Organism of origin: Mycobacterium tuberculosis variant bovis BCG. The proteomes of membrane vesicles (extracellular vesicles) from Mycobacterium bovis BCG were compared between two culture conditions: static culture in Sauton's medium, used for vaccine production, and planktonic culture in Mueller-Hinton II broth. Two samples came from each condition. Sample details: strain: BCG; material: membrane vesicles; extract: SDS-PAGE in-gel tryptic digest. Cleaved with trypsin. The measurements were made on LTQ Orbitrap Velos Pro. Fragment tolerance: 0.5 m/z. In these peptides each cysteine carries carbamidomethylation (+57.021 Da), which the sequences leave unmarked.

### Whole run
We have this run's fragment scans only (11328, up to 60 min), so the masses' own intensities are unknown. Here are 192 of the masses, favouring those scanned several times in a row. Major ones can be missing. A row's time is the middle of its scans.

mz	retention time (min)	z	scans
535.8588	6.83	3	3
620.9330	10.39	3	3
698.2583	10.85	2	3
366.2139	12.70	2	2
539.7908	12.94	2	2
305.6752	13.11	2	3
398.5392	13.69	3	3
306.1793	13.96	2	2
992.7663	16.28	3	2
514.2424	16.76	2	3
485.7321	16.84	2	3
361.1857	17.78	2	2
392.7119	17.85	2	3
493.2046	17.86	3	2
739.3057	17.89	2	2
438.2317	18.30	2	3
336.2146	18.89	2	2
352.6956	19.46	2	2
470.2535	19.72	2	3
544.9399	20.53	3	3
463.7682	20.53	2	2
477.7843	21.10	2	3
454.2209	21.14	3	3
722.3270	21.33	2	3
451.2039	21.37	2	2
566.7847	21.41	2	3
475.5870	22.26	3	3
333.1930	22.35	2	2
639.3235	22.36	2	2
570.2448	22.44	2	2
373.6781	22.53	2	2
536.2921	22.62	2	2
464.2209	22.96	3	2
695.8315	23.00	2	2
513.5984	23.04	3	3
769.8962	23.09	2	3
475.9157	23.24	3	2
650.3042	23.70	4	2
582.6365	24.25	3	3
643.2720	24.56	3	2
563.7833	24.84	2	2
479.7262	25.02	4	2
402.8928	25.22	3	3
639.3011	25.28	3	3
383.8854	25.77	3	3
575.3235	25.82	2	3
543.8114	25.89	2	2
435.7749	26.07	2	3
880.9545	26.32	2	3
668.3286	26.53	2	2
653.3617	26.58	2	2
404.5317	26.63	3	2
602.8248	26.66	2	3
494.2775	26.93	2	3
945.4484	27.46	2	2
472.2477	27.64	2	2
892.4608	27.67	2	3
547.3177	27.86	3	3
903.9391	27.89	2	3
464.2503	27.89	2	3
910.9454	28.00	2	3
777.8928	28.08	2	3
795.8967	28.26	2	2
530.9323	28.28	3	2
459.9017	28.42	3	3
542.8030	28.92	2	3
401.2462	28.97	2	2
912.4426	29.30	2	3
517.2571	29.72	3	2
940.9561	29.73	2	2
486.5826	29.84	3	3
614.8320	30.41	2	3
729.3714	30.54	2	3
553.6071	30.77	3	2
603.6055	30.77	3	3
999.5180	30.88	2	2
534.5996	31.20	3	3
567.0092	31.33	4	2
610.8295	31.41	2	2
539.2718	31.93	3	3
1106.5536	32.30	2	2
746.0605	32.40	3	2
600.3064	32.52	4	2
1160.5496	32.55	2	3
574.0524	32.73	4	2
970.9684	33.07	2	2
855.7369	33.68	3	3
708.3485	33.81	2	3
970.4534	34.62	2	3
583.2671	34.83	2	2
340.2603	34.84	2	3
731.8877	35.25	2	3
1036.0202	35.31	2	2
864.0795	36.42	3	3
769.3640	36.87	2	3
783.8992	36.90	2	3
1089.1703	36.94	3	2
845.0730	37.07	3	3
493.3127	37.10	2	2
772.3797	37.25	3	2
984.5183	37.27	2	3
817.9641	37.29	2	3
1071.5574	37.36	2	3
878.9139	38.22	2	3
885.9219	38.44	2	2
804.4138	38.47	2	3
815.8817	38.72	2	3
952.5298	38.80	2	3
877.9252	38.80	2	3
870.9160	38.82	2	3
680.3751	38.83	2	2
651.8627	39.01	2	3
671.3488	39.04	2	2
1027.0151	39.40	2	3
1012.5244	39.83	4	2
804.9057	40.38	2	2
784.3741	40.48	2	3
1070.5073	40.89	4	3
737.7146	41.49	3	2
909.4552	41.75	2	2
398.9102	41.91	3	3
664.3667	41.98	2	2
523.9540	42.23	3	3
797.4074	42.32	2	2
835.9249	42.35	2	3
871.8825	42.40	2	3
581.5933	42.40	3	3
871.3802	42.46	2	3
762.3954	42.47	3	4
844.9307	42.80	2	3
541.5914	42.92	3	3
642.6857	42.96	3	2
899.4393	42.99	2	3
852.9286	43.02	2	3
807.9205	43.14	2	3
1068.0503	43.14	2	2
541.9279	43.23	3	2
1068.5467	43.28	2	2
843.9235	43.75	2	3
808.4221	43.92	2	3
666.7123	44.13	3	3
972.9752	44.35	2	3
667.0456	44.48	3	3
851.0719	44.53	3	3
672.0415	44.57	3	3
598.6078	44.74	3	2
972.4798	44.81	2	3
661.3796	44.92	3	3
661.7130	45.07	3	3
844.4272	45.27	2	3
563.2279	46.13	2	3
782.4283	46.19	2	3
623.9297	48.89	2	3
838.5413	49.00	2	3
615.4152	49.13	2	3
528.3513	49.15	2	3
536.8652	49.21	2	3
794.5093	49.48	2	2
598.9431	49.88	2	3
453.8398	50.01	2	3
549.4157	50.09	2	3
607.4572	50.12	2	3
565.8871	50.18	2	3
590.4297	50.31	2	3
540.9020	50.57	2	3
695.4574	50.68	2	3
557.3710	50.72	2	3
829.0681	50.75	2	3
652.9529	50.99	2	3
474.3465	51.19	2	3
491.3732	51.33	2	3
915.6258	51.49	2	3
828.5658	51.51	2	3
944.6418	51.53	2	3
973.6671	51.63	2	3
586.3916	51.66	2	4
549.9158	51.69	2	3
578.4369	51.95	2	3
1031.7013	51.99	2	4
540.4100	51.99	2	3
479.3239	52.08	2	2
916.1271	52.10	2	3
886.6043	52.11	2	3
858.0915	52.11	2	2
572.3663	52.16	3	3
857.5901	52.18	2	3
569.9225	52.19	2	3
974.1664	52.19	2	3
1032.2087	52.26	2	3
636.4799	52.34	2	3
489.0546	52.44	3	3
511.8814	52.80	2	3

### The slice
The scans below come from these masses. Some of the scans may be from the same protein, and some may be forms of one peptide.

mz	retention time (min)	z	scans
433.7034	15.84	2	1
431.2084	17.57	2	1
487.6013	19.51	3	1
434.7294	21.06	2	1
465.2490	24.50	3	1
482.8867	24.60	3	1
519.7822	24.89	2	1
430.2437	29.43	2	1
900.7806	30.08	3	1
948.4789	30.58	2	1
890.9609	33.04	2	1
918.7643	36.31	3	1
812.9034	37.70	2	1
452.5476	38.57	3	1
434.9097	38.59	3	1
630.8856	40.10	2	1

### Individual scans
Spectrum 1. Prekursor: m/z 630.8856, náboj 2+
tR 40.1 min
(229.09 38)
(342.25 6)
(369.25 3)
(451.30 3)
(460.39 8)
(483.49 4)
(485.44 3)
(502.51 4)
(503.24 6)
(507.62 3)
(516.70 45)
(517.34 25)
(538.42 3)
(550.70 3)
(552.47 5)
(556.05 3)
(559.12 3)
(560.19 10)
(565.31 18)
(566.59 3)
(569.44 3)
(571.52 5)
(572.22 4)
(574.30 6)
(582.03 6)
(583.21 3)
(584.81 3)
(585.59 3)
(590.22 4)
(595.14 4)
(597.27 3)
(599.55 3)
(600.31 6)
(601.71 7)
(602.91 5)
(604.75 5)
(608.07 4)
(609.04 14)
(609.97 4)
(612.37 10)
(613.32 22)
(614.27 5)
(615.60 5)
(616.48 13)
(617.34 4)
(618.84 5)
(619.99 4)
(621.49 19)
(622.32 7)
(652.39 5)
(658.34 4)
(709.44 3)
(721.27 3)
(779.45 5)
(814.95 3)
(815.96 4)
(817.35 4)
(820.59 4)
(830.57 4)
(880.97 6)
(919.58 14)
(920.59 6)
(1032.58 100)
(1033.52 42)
Best hit: RLPDGLGPLLPL (prob. 99%)
From: 4Fe-4S dicluster domain-containing protein (J8J21_05470, A0ABD4PVY1)
Peak assignments:
| m/z | ion |
|---|---|
| 229.09 | y(2) |
| 342.25 | y(3) |
| 516.70 | b(10)(2+) |
| 552.47 | y(5) |
| 565.31 | b(11)(2+) |
| 652.39 | b(6) |
| 709.44 | b(7) |
| 779.45 | y(8) |
| 919.58 | b(9) |
| 920.59 | b(9) M+1 |
| 1032.58 | b(10) |
| 1033.52 | b(10) M+1 |

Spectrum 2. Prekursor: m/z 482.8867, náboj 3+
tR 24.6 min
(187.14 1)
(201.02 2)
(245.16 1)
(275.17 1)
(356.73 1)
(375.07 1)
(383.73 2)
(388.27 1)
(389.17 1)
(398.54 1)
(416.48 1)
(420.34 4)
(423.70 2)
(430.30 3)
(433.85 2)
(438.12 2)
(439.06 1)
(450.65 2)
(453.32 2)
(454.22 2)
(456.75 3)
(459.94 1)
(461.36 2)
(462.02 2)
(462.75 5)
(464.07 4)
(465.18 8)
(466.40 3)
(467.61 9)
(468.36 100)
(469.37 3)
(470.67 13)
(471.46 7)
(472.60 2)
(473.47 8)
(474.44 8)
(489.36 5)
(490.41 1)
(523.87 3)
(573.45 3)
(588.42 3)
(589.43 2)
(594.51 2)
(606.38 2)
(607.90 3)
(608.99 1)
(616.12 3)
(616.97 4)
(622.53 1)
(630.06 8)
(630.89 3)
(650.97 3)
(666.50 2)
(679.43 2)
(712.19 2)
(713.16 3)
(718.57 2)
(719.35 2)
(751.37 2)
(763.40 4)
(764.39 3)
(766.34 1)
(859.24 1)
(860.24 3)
Best hit: TNAENEFVTIKK, carrying an iron(III) ion in place of three protons (+52.911 Da) at an undetermined site (prob. 40%)
From: Keratin, type II cytoskeletal 1 (KRT1, P04264, Homo sapiens) (or a close relative), a common contaminant, if the peptide is right
Peak assignments:
| m/z | ion |
|---|---|
| 430.30 | b(7)(2+) |
| 470.67 | b(8)-H2O(2+) |
| 489.36 | y(4) |
| 490.41 | y(4) M+1 |
| 588.42 | y(5) |
| 589.43 | y(5) M+1 |
| 650.97 | b(11)(2+) |

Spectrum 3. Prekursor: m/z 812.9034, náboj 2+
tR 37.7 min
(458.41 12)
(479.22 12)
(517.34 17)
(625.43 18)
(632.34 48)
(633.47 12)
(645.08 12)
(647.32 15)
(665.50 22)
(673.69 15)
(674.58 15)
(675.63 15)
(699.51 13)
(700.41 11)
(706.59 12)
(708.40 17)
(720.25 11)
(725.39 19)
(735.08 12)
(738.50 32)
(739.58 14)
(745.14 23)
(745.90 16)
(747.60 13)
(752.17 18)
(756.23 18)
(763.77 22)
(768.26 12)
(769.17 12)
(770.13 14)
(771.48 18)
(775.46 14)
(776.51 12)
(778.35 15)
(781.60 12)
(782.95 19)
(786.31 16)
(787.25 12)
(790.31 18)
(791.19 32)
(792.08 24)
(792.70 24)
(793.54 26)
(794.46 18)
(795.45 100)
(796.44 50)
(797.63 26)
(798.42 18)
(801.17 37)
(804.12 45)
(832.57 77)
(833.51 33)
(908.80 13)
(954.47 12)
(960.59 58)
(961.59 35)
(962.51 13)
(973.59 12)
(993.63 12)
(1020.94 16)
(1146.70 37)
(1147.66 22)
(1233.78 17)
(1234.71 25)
Best hit: YDLSWQSLDSALAR (prob. 99%)
From: 8-oxo-dGTP diphosphatase (mutX, A0A045K2R1)
Peak assignments:
| m/z | ion |
|---|---|
| 479.22 | b(4) |
| 517.34 | y(5) |
| 632.34 | y(6) |
| 633.47 | y(6) M+1 |
| 647.32 | b(5)-H2O |
| 665.50 | b(5) |
| 775.46 | b(6)-H2O |
| 793.54 | b(6) |
| 804.12 | prec-H2O(2+) |
| 832.57 | y(8) |
| 833.51 | y(8) M+1 |
| 960.59 | y(9) |
| 961.59 | y(9) M+1 |
| 993.63 | b(8) |
| 1146.70 | y(10) |
| 1147.66 | y(10) M+1 |
| 1233.78 | y(11) |

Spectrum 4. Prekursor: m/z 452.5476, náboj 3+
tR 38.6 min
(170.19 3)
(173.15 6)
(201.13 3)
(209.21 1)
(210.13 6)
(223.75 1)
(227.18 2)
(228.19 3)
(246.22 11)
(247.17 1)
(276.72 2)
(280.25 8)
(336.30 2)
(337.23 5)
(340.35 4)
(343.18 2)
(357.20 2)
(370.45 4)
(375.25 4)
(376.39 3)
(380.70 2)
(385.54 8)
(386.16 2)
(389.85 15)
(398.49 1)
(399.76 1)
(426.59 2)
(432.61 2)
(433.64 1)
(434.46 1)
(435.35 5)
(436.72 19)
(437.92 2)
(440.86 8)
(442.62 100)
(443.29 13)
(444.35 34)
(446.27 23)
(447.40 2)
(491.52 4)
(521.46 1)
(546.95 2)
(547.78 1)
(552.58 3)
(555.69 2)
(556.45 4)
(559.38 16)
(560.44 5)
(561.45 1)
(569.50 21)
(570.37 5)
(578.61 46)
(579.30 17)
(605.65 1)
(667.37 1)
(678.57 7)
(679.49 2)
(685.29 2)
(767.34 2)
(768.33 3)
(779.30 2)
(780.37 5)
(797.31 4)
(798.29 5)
Best hit: SLDLDSIIAEVK, carrying an iron(III) ion in place of three protons (+52.911 Da) at an undetermined site (prob. 90%)
From: Keratin, type II cytoskeletal 1 (KRT1, P04264, Homo sapiens) (or a close relative), a common contaminant
Peak assignments:
| m/z | ion |
|---|---|
| 173.15 | a(2) |
| 201.13 | b(2) |
| 228.19 | y(2)-H2O |
| 246.22 | y(2) |
| 375.25 | y(3) |
| 446.27 | y(4) |
| 447.40 | y(4) M+1 |
| 559.38 | y(5) |
| 560.44 | y(5) M+1 |
| 569.50 | y(10)-H2O(2+) |
| 578.61 | y(10)(2+) |
| 579.30 | b(5)-H2O |
| 797.31 | b(7) |

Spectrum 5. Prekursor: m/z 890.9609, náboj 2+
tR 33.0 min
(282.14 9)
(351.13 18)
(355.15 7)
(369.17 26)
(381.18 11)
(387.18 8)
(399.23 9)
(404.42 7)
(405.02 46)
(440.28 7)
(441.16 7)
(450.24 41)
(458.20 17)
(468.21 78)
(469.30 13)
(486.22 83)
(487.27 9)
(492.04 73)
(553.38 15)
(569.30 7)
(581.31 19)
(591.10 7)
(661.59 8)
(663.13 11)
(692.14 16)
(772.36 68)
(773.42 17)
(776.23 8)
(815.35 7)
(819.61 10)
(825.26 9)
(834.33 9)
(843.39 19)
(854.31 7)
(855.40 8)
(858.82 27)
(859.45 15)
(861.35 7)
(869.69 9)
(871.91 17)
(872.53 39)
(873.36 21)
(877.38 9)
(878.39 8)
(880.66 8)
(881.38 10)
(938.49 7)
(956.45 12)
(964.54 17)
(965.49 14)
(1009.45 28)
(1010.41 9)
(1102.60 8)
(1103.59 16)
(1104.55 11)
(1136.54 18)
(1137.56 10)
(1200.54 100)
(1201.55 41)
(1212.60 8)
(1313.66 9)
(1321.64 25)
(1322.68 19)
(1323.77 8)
Best hit: LPQELPM[Oxidation]LAPGQEWR (prob. 99%)
From: Conserved membrane protein of uncharacterized function (ERS007703_00863, A0A0U0QPP7)
Peak assignments:
| m/z | ion |
|---|---|
| 440.28 | a(4) |
| 450.24 | b(4)-H2O |
| 468.21 | b(4) |
| 469.30 | b(4) M+1 |
| 553.38 | a(5) |
| 581.31 | b(5) |
| 772.36 | y(6) |
| 773.42 | y(6) M+1 |
| 834.33 | y(14)(2+) |
| 843.39 | y(7) |
| 956.45 | y(8) |
| 1009.45 | b(9) |
| 1010.41 | b(9) M+1 |
| 1103.59 | y(9) |
| 1104.55 | y(9) M+1 |
| 1200.54 | y(10) |
| 1201.55 | y(10) M+1 |
| 1313.66 | y(11) |

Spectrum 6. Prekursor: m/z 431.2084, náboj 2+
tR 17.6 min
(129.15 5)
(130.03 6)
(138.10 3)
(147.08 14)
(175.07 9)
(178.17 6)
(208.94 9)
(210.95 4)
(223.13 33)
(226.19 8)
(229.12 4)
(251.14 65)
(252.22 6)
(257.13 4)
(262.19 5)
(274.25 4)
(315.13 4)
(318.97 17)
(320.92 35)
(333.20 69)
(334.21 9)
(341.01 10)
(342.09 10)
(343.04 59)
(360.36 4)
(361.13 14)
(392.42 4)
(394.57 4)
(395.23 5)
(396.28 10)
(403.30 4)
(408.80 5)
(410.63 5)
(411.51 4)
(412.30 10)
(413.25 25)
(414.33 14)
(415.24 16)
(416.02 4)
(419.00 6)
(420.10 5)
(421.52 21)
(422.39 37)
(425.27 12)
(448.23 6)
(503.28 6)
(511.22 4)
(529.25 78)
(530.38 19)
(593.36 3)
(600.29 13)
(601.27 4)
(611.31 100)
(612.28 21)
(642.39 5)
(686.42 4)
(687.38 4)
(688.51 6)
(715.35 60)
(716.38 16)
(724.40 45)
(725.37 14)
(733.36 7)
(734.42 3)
Best hit: HLYDADK (prob. 99%)
From: Integral membrane alanine and leucine rich protein (ERS027646_03026, A0A655AJK0)
Peak assignments:
| m/z | ion |
|---|---|
| 129.15 | y(1)-H2O |
| 147.08 | y(1) |
| 223.13 | a(2) |
| 251.14 | b(2) |
| 262.19 | y(2) |
| 315.13 | y(3)-H2O |
| 333.20 | y(3) |
| 396.28 | b(3)-H2O |
| 422.39 | prec-H2O(2+) |
| 448.23 | y(4) |
| 511.22 | b(4)-H2O |
| 529.25 | b(4) |
| 530.38 | b(4) M+1 |
| 593.36 | y(5)-H2O |
| 600.29 | b(5) |
| 601.27 | b(5) M+1 |
| 611.31 | y(5) |
| 612.28 | y(5) M+1 |
| 687.38 | a(6) |
| 715.35 | b(6) |
| 716.38 | b(6) M+1 |
| 724.40 | y(6) |
| 725.37 | y(6) M+1 |

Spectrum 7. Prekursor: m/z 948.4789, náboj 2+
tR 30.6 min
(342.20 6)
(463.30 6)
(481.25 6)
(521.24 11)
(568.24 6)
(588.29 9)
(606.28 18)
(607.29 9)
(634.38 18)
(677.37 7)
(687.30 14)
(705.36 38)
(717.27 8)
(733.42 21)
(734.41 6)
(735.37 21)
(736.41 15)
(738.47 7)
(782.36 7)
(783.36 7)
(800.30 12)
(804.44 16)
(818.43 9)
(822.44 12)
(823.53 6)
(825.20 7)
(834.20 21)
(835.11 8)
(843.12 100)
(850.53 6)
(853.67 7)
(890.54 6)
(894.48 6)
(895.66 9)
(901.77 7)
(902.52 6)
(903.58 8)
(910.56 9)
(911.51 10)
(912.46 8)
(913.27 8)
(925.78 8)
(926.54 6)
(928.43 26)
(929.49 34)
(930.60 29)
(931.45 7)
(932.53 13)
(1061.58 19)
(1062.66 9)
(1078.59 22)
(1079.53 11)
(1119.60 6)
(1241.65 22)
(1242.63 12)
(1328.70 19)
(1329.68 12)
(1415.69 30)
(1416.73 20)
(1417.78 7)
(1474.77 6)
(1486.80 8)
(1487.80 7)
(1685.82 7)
Best hit: PNPTASSYQPPYYIVAK (prob. 90%)
From: UPF0182 protein Rv3193c (Rv3193c, P9WFL3)
Peak assignments:
| m/z | ion |
|---|---|
| 463.30 | b(5)-H2O |
| 481.25 | b(5) |
| 568.24 | b(6) |
| 738.47 | y(6)-H2O |
| 800.30 | b(8)-H2O |
| 818.43 | b(8) |
| 843.12 | y(15)(2+) |
| 853.67 | y(7) |
| 928.43 | b(9)-H2O |
| 929.49 | b(9)-NH3 |
| 932.53 | y(8)-H2O |
| 1061.58 | y(9)-NH3 |
| 1062.66 | y(9)-NH3 M+1 |
| 1078.59 | y(9) |
| 1079.53 | y(9) M+1 |
| 1241.65 | y(10) |
| 1242.63 | y(10) M+1 |
| 1328.70 | y(11) |
| 1329.68 | y(11) M+1 |
| 1415.69 | y(12) |
| 1416.73 | y(12) M+1 |
| 1486.80 | y(13) |
| 1487.80 | y(13) M+1 |

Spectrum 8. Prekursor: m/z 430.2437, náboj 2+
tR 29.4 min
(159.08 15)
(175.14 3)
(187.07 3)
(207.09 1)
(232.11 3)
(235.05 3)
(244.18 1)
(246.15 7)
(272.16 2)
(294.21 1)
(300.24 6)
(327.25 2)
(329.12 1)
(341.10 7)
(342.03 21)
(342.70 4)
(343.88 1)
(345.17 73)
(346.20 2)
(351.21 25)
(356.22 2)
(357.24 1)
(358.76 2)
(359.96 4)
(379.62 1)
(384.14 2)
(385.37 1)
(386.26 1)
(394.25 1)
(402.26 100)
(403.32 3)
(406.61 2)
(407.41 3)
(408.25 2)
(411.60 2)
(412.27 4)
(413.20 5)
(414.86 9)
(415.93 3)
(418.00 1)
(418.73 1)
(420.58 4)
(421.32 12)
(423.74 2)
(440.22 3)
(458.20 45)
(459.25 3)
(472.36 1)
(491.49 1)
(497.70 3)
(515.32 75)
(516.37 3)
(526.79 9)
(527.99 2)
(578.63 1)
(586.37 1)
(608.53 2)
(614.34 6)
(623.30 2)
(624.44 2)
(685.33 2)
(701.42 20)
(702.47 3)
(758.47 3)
Best hit: TGWLGVAR (prob. 99%)
From: Integral membrane alanine and leucine rich protein (ERS027646_03026, A0A655AJK0)
Peak assignments:
| m/z | ion |
|---|---|
| 175.14 | y(1) |
| 246.15 | y(2) |
| 345.17 | b(3) or y(3) |
| 351.21 | y(6)(2+) |
| 402.26 | y(4) |
| 403.32 | y(4) M+1 |
| 421.32 | prec-H2O(2+) |
| 440.22 | b(4)-H2O |
| 458.20 | b(4) |
| 459.25 | b(4) M+1 |
| 515.32 | y(5) |
| 516.37 | y(5) M+1 |
| 614.34 | b(6) |
| 685.33 | b(7) |
| 701.42 | y(6) |
| 702.47 | y(6) M+1 |
| 758.47 | y(7) |

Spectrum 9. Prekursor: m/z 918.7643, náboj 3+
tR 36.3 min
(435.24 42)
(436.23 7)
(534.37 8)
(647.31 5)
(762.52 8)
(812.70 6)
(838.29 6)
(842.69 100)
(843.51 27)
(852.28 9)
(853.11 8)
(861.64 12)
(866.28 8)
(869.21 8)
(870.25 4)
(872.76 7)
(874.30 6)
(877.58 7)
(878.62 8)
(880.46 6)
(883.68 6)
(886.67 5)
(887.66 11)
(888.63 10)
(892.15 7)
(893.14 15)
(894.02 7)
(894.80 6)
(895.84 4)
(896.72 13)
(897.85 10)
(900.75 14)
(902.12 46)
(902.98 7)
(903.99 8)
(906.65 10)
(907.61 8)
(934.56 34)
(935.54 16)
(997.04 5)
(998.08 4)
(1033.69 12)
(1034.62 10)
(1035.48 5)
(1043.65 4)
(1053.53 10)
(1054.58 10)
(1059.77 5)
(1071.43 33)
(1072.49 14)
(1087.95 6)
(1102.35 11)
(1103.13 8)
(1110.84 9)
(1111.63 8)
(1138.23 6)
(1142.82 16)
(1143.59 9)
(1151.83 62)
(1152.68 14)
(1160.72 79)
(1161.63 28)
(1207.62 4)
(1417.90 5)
Best hit: GSGDSHN[Deamidated]GGVTTPPLDDLVGDDLVPYR (prob. 75%)
From: Beta-hexosaminidase LpqI (lpqI, L7N6B0), if the peptide is right
Peak assignments:
| m/z | ion |
|---|---|
| 435.24 | y(3) |
| 436.23 | y(3) M+1 |
| 534.37 | y(4) |
| 647.31 | y(5) |
| 762.52 | y(6) |
| 842.69 | y(15)(2+) |
| 861.64 | b(18)(2+) |
| 869.21 | b(10) |
| 870.25 | b(10) M+1 |
| 877.58 | y(7) |
| 893.14 | y(16)(2+) |
| 902.12 | b(19)-H2O(2+) |
| 934.56 | y(8) |
| 935.54 | y(8) M+1 |
| 997.04 | b(21)(2+) |
| 1033.69 | y(9) |
| 1034.62 | y(9) M+1 |
| 1053.53 | b(12)-H2O |
| 1054.58 | b(22)(2+) |
| 1071.43 | b(12) |
| 1072.49 | b(12) M+1 |
| 1151.83 | b(24)-H2O(2+) |
| 1160.72 | b(24)(2+) |

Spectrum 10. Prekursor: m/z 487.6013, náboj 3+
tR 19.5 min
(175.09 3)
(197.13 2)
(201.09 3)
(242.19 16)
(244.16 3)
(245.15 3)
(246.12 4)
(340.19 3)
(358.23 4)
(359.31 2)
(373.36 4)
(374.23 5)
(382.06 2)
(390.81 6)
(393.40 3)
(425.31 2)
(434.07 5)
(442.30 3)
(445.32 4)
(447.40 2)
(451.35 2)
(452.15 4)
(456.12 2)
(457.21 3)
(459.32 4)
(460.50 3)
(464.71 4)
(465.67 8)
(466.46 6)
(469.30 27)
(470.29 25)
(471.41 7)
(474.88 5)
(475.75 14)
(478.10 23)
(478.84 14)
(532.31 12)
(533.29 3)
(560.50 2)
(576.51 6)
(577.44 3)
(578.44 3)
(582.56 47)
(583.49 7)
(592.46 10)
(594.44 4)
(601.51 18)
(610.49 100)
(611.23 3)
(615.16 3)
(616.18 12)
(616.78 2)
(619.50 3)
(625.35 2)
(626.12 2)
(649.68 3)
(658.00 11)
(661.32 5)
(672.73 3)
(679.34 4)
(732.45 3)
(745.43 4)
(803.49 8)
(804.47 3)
Best hit: LKPGVVSTM[Oxidation]SAQAR (prob. 99%)
From: Protein LppM (lppM, O53505)
Peak assignments:
| m/z | ion |
|---|---|
| 175.09 | y(1) |
| 242.19 | b(2) |
| 246.12 | y(2) |
| 374.23 | y(3) |
| 445.32 | y(4) |
| 465.67 | b(9)(2+) |
| 532.31 | y(5) |
| 594.44 | b(6) |
| 601.51 | y(12)-H2O(2+) |
| 610.49 | y(12)(2+) |
| 679.34 | y(6) |

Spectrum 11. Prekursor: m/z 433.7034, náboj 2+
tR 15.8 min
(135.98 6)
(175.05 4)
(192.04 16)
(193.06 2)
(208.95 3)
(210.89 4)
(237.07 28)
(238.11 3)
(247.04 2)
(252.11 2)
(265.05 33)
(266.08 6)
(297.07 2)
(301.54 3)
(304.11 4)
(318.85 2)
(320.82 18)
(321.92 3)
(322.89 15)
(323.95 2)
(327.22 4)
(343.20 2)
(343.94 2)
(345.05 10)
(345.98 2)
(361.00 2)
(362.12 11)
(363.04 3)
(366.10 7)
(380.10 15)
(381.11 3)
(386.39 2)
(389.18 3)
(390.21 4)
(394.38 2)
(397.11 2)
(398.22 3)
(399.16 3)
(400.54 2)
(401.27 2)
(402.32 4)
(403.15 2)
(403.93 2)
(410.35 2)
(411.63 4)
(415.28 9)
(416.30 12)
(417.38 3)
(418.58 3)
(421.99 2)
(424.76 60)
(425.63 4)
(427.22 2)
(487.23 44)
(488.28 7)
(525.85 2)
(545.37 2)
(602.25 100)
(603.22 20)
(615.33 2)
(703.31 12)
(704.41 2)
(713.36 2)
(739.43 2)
Best hit: YTDPNTR (prob. 99%)
From: Protein LppM (lppM, O53505)
Peak assignments:
| m/z | ion |
|---|---|
| 175.05 | y(1) |
| 237.07 | a(2) |
| 247.04 | b(2)-H2O |
| 265.05 | b(2) |
| 362.12 | b(3)-H2O |
| 363.04 | b(3)-H2O M+1 |
| 380.10 | b(3) |
| 381.11 | b(3) M+1 |
| 390.21 | y(3) |
| 424.76 | prec-H2O(2+) |
| 487.23 | y(4) |
| 488.28 | y(4) M+1 |
| 602.25 | y(5) |
| 603.22 | y(5) M+1 |
| 703.31 | y(6) |
| 704.41 | y(6) M+1 |

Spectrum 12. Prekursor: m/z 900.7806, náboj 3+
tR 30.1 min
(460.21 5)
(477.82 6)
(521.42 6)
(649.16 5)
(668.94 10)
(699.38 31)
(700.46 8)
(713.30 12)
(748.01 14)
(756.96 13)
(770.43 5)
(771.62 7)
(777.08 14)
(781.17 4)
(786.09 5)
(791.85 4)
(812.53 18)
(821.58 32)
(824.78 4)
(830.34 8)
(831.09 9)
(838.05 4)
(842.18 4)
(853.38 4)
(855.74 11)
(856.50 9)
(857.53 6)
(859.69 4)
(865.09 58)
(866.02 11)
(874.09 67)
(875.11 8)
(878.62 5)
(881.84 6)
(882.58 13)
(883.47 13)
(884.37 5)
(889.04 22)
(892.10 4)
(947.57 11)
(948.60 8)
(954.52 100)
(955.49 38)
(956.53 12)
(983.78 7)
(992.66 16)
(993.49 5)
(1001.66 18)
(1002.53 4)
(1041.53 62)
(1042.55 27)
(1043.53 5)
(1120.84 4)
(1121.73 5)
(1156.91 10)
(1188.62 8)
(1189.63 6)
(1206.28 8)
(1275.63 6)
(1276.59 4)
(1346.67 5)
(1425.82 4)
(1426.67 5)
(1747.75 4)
Best hit: EVVHLATGM[Oxidation]AETVASFSPSAPAAAVDR (prob. 99%)
From: Transmembrane protein (ERS007681_00888, A0A654T5Z8)
Peak assignments:
| m/z | ion |
|---|---|
| 460.21 | y(4) |
| 521.42 | y(11)(2+) |
| 668.94 | b(13)-H2O(2+) |
| 699.38 | y(7) |
| 700.46 | y(7) M+1 |
| 713.30 | b(14)(2+) |
| 748.01 | b(15)-H2O(2+) |
| 756.96 | b(15)(2+) |
| 770.43 | y(8) |
| 791.85 | y(24)(3+) |
| 821.58 | b(16)-H2O(2+) |
| 830.34 | b(16)(2+) |
| 865.09 | b(17)-H2O(2+) or y(18)-H2O(2+) |
| 874.09 | y(18)(2+) or b(17)(2+) |
| 947.57 | y(19)(2+) |
| 954.52 | y(10) or b(9) |
| 992.66 | b(20)-H2O(2+) |
| 1001.66 | b(20)(2+) |
| 1041.53 | y(11) |
| 1042.55 | y(11) M+1 |
| 1156.91 | b(24)(2+) |
| 1188.62 | y(12) |
| 1189.63 | y(12) M+1 |
| 1206.28 | b(25)(2+) |
| 1275.63 | y(13) |
| 1276.59 | y(13) M+1 |
| 1346.67 | y(14) |
| 1425.82 | b(14) |

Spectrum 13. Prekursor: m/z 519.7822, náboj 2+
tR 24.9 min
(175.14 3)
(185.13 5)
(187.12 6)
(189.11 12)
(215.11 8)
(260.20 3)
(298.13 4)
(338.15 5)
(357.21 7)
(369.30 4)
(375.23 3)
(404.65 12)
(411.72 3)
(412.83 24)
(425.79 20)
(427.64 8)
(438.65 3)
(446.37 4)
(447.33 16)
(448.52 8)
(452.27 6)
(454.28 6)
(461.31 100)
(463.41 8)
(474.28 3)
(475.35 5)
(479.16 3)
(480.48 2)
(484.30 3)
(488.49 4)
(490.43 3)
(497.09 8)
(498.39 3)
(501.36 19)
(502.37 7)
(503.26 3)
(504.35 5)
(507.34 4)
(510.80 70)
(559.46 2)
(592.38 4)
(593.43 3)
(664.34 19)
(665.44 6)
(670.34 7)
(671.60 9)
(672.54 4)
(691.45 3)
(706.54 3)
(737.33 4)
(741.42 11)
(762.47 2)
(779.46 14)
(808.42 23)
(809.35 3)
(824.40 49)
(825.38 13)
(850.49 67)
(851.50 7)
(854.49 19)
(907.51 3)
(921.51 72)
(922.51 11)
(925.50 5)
Best hit: AILASHDAAAV (prob. 98%)
From: Integral membrane alanine and leucine rich protein (ERS027646_03026, A0A655AJK0)
Peak assignments:
| m/z | ion |
|---|---|
| 185.13 | b(2) |
| 189.11 | y(2) |
| 260.20 | y(3) |
| 369.30 | b(4) |
| 425.79 | b(9)(2+) |
| 427.64 | y(9)(2+) |
| 446.37 | y(5) |
| 461.31 | b(10)(2+) |
| 484.30 | y(10)(2+) |
| 510.80 | prec-H2O(2+) |
| 593.43 | b(6) |
| 670.34 | y(7) |
| 741.42 | y(8) |
| 779.46 | b(8) |
| 850.49 | b(9) |
| 851.50 | b(9) M+1 |
| 854.49 | y(9) |
| 921.51 | b(10) |
| 922.51 | b(10) M+1 |

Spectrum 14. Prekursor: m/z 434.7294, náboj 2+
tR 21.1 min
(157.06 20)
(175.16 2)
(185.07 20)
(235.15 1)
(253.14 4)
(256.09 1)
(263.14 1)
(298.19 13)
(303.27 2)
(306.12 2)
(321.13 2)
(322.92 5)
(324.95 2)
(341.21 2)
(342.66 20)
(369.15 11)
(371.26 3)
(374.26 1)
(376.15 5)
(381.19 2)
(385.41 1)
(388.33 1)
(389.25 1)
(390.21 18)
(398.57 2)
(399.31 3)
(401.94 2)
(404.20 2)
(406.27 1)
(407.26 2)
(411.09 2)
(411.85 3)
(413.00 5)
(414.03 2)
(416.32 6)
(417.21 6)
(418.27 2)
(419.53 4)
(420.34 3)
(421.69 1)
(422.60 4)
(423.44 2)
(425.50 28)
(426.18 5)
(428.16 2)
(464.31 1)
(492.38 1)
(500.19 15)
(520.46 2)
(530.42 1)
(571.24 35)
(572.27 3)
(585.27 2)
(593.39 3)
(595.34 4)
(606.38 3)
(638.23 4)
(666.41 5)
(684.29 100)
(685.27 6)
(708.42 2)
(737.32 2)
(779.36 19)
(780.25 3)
Against scan 13, this peptide measures about 170.11 Da lighter. The peaks in common include scan 13's b(2), b(4), b(6) and b(8). Moved by the same mass, divided by the ion's charge: scan 13's y(7) to 500.19 (y(5) here), y(8) to 571.24 (y(6) here), y(9) to 684.29 (y(7) here), y(9)(2+) to 342.66 (y(7)(2+) here), y(10)(2+) to 399.31 (y(8)(2+) here).
Best hit: AILASHDAA (prob. 99%)
From: Integral membrane alanine and leucine rich protein (ERS027646_03026, A0A655AJK0)
Peak assignments:
| m/z | ion |
|---|---|
| 157.06 | a(2) |
| 185.07 | b(2) |
| 298.19 | b(3) |
| 342.66 | y(7)(2+) |
| 369.15 | b(4) |
| 390.21 | b(8)(2+) or y(8)-H2O(2+) |
| 399.31 | y(8)(2+) |
| 425.50 | prec-H2O(2+) |
| 500.19 | y(5) |
| 571.24 | y(6) |
| 572.27 | y(6) M+1 |
| 593.39 | b(6) |
| 684.29 | y(7) |
| 685.27 | y(7) M+1 |
| 779.36 | b(8) |
| 780.25 | b(8) M+1 |

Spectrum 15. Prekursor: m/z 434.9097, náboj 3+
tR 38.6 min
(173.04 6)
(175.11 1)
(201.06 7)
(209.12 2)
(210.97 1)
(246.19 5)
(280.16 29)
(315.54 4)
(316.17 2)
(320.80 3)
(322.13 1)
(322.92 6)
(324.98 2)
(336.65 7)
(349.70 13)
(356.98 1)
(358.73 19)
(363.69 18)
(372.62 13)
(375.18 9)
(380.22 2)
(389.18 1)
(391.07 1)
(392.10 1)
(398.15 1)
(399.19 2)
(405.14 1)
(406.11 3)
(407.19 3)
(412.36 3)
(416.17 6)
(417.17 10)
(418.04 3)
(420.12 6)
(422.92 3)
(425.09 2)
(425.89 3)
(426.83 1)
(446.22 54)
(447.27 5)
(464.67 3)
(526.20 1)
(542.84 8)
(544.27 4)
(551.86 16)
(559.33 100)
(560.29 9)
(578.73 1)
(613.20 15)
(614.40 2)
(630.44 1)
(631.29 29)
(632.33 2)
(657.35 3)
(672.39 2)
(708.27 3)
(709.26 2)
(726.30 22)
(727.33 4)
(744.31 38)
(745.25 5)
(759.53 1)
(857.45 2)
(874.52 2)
Against scan 4, this peptide measures about 52.91 Da lighter. The peaks in common include that scan's b(2), y(2), y(3), y(4) and y(5). Shifted by that mass, divided by the ion's charge: that scan's b(7) to 744.31, y(10)(2+) to 551.86.
Best hit: SLDLDSIIAEVK (prob. 99%)
From: Keratin, type II cytoskeletal 1 (KRT1, P04264, Homo sapiens) (or a close relative), a common contaminant
Peak assignments:
| m/z | ion |
|---|---|
| 173.04 | a(2) |
| 201.06 | b(2) |
| 246.19 | y(2) |
| 280.16 | y(5)(2+) |
| 316.17 | b(3) |
| 336.65 | y(6)(2+) |
| 363.69 | b(7)-H2O(2+) |
| 372.62 | b(7)(2+) |
| 375.18 | y(3) |
| 380.22 | y(7)(2+) |
| 446.22 | y(4) |
| 447.27 | y(4) M+1 |
| 464.67 | b(9)(2+) |
| 542.84 | y(10)-H2O(2+) |
| 544.27 | b(5) |
| 551.86 | y(10)(2+) |
| 559.33 | y(5) |
| 560.29 | y(5) M+1 |
| 613.20 | b(6)-H2O |
| 631.29 | b(6) |
| 632.33 | b(6) M+1 |
| 672.39 | y(6) |
| 726.30 | b(7)-H2O |
| 727.33 | b(7)-H2O M+1 |
| 744.31 | b(7) |
| 745.25 | b(7) M+1 |
| 857.45 | b(8) |
| 874.52 | y(8) |

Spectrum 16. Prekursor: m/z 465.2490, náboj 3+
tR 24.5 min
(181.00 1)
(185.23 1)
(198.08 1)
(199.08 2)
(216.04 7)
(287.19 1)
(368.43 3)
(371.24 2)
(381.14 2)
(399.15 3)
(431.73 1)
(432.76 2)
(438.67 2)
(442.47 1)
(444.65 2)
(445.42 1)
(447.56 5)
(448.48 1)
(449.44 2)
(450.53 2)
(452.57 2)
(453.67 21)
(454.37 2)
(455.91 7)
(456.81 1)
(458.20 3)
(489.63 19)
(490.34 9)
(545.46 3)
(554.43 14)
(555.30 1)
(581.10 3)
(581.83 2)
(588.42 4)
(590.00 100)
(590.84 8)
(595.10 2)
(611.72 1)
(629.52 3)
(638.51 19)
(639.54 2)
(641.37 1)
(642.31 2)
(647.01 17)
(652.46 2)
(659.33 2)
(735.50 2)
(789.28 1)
Best hit: TNAENEFVTIKK (prob. 99%)
From: Keratin, type II cytoskeletal 1 (KRT1, P04264, Homo sapiens) (or a close relative), a common contaminant
Peak assignments:
| m/z | ion |
|---|---|
| 216.04 | b(2) |
| 368.43 | y(6)(2+) |
| 371.24 | y(3)-NH3 |
| 399.15 | b(4)-NH3 |
| 453.67 | b(8)(2+) |
| 489.63 | y(8)(2+) or y(4) |
| 545.46 | y(9)-H2O(2+) |
| 554.43 | y(9)(2+) |
| 588.42 | y(5) |
| 590.00 | y(10)(2+) |
| 647.01 | y(11)(2+) |

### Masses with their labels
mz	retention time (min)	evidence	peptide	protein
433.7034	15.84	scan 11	YTDPNTR	lppM
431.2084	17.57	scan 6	HLYDADK	Integral membrane alanine and leucine rich protein (A0A655AJK0)
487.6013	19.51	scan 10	LKPGVVSTM[Oxidation]SAQAR	lppM
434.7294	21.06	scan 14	AILASHDAA	Integral membrane alanine and leucine rich protein (A0A655AJK0)
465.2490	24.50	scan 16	TNAENEFVTIKK	KRT1 of Homo sapiens (or a close relative), a contaminant
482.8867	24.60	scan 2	TNAENEFVTIKK with an iron(III) ion in place of three protons (+52.911 Da); the site is not settled (only a guess)	KRT1 of Homo sapiens (or a close relative), a contaminant, if the peptide is right
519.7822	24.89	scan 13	AILASHDAAAV	Integral membrane alanine and leucine rich protein (A0A655AJK0)
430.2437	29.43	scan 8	TGWLGVAR	Integral membrane alanine and leucine rich protein (A0A655AJK0)
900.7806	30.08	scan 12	EVVHLATGM[Oxidation]AETVASFSPSAPAAAVDR	Transmembrane protein (A0A654T5Z8)
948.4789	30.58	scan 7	PNPTASSYQPPYYIVAK	Rv3193c
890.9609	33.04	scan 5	LPQELPM[Oxidation]LAPGQEWR	Conserved membrane protein of uncharacterized function (A0A0U0QPP7)
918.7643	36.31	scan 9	GSGDSHN[Deamidated]GGVTTPPLDDLVGDDLVPYR (uncertain)	lpqI, if the peptide is right
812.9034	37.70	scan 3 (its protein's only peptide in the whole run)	YDLSWQSLDSALAR	mutX (rests on one peptide)
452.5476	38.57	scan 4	SLDLDSIIAEVK with an iron(III) ion in place of three protons (+52.911 Da) (unlocalised)	KRT1 of Homo sapiens (or a close relative), a contaminant
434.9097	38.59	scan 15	SLDLDSIIAEVK	KRT1 of Homo sapiens (or a close relative), a contaminant
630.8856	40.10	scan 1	RLPDGLGPLLPL	4Fe-4S dicluster domain-containing protein (A0ABD4PVY1)

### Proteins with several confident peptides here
- Scans 4, 15 and 16: 2 peptides of Keratin, type II cytoskeletal 1 (KRT1, P04264, Homo sapiens), a common contaminant. These scans cover residues 278-289 and 344-355 of its 644 residues. Scan 2 may belong here too.
- Scans 6, 8, 13 and 14: 4 peptides of Integral membrane alanine and leucine rich protein (ERS027646_03026, A0A655AJK0). These scans cover residues 161-175 and 200-210 of its 223 residues.
- Scans 10 and 11: 2 peptides of Protein LppM (lppM, O53505). These scans cover residues 164-184 of its 227 residues.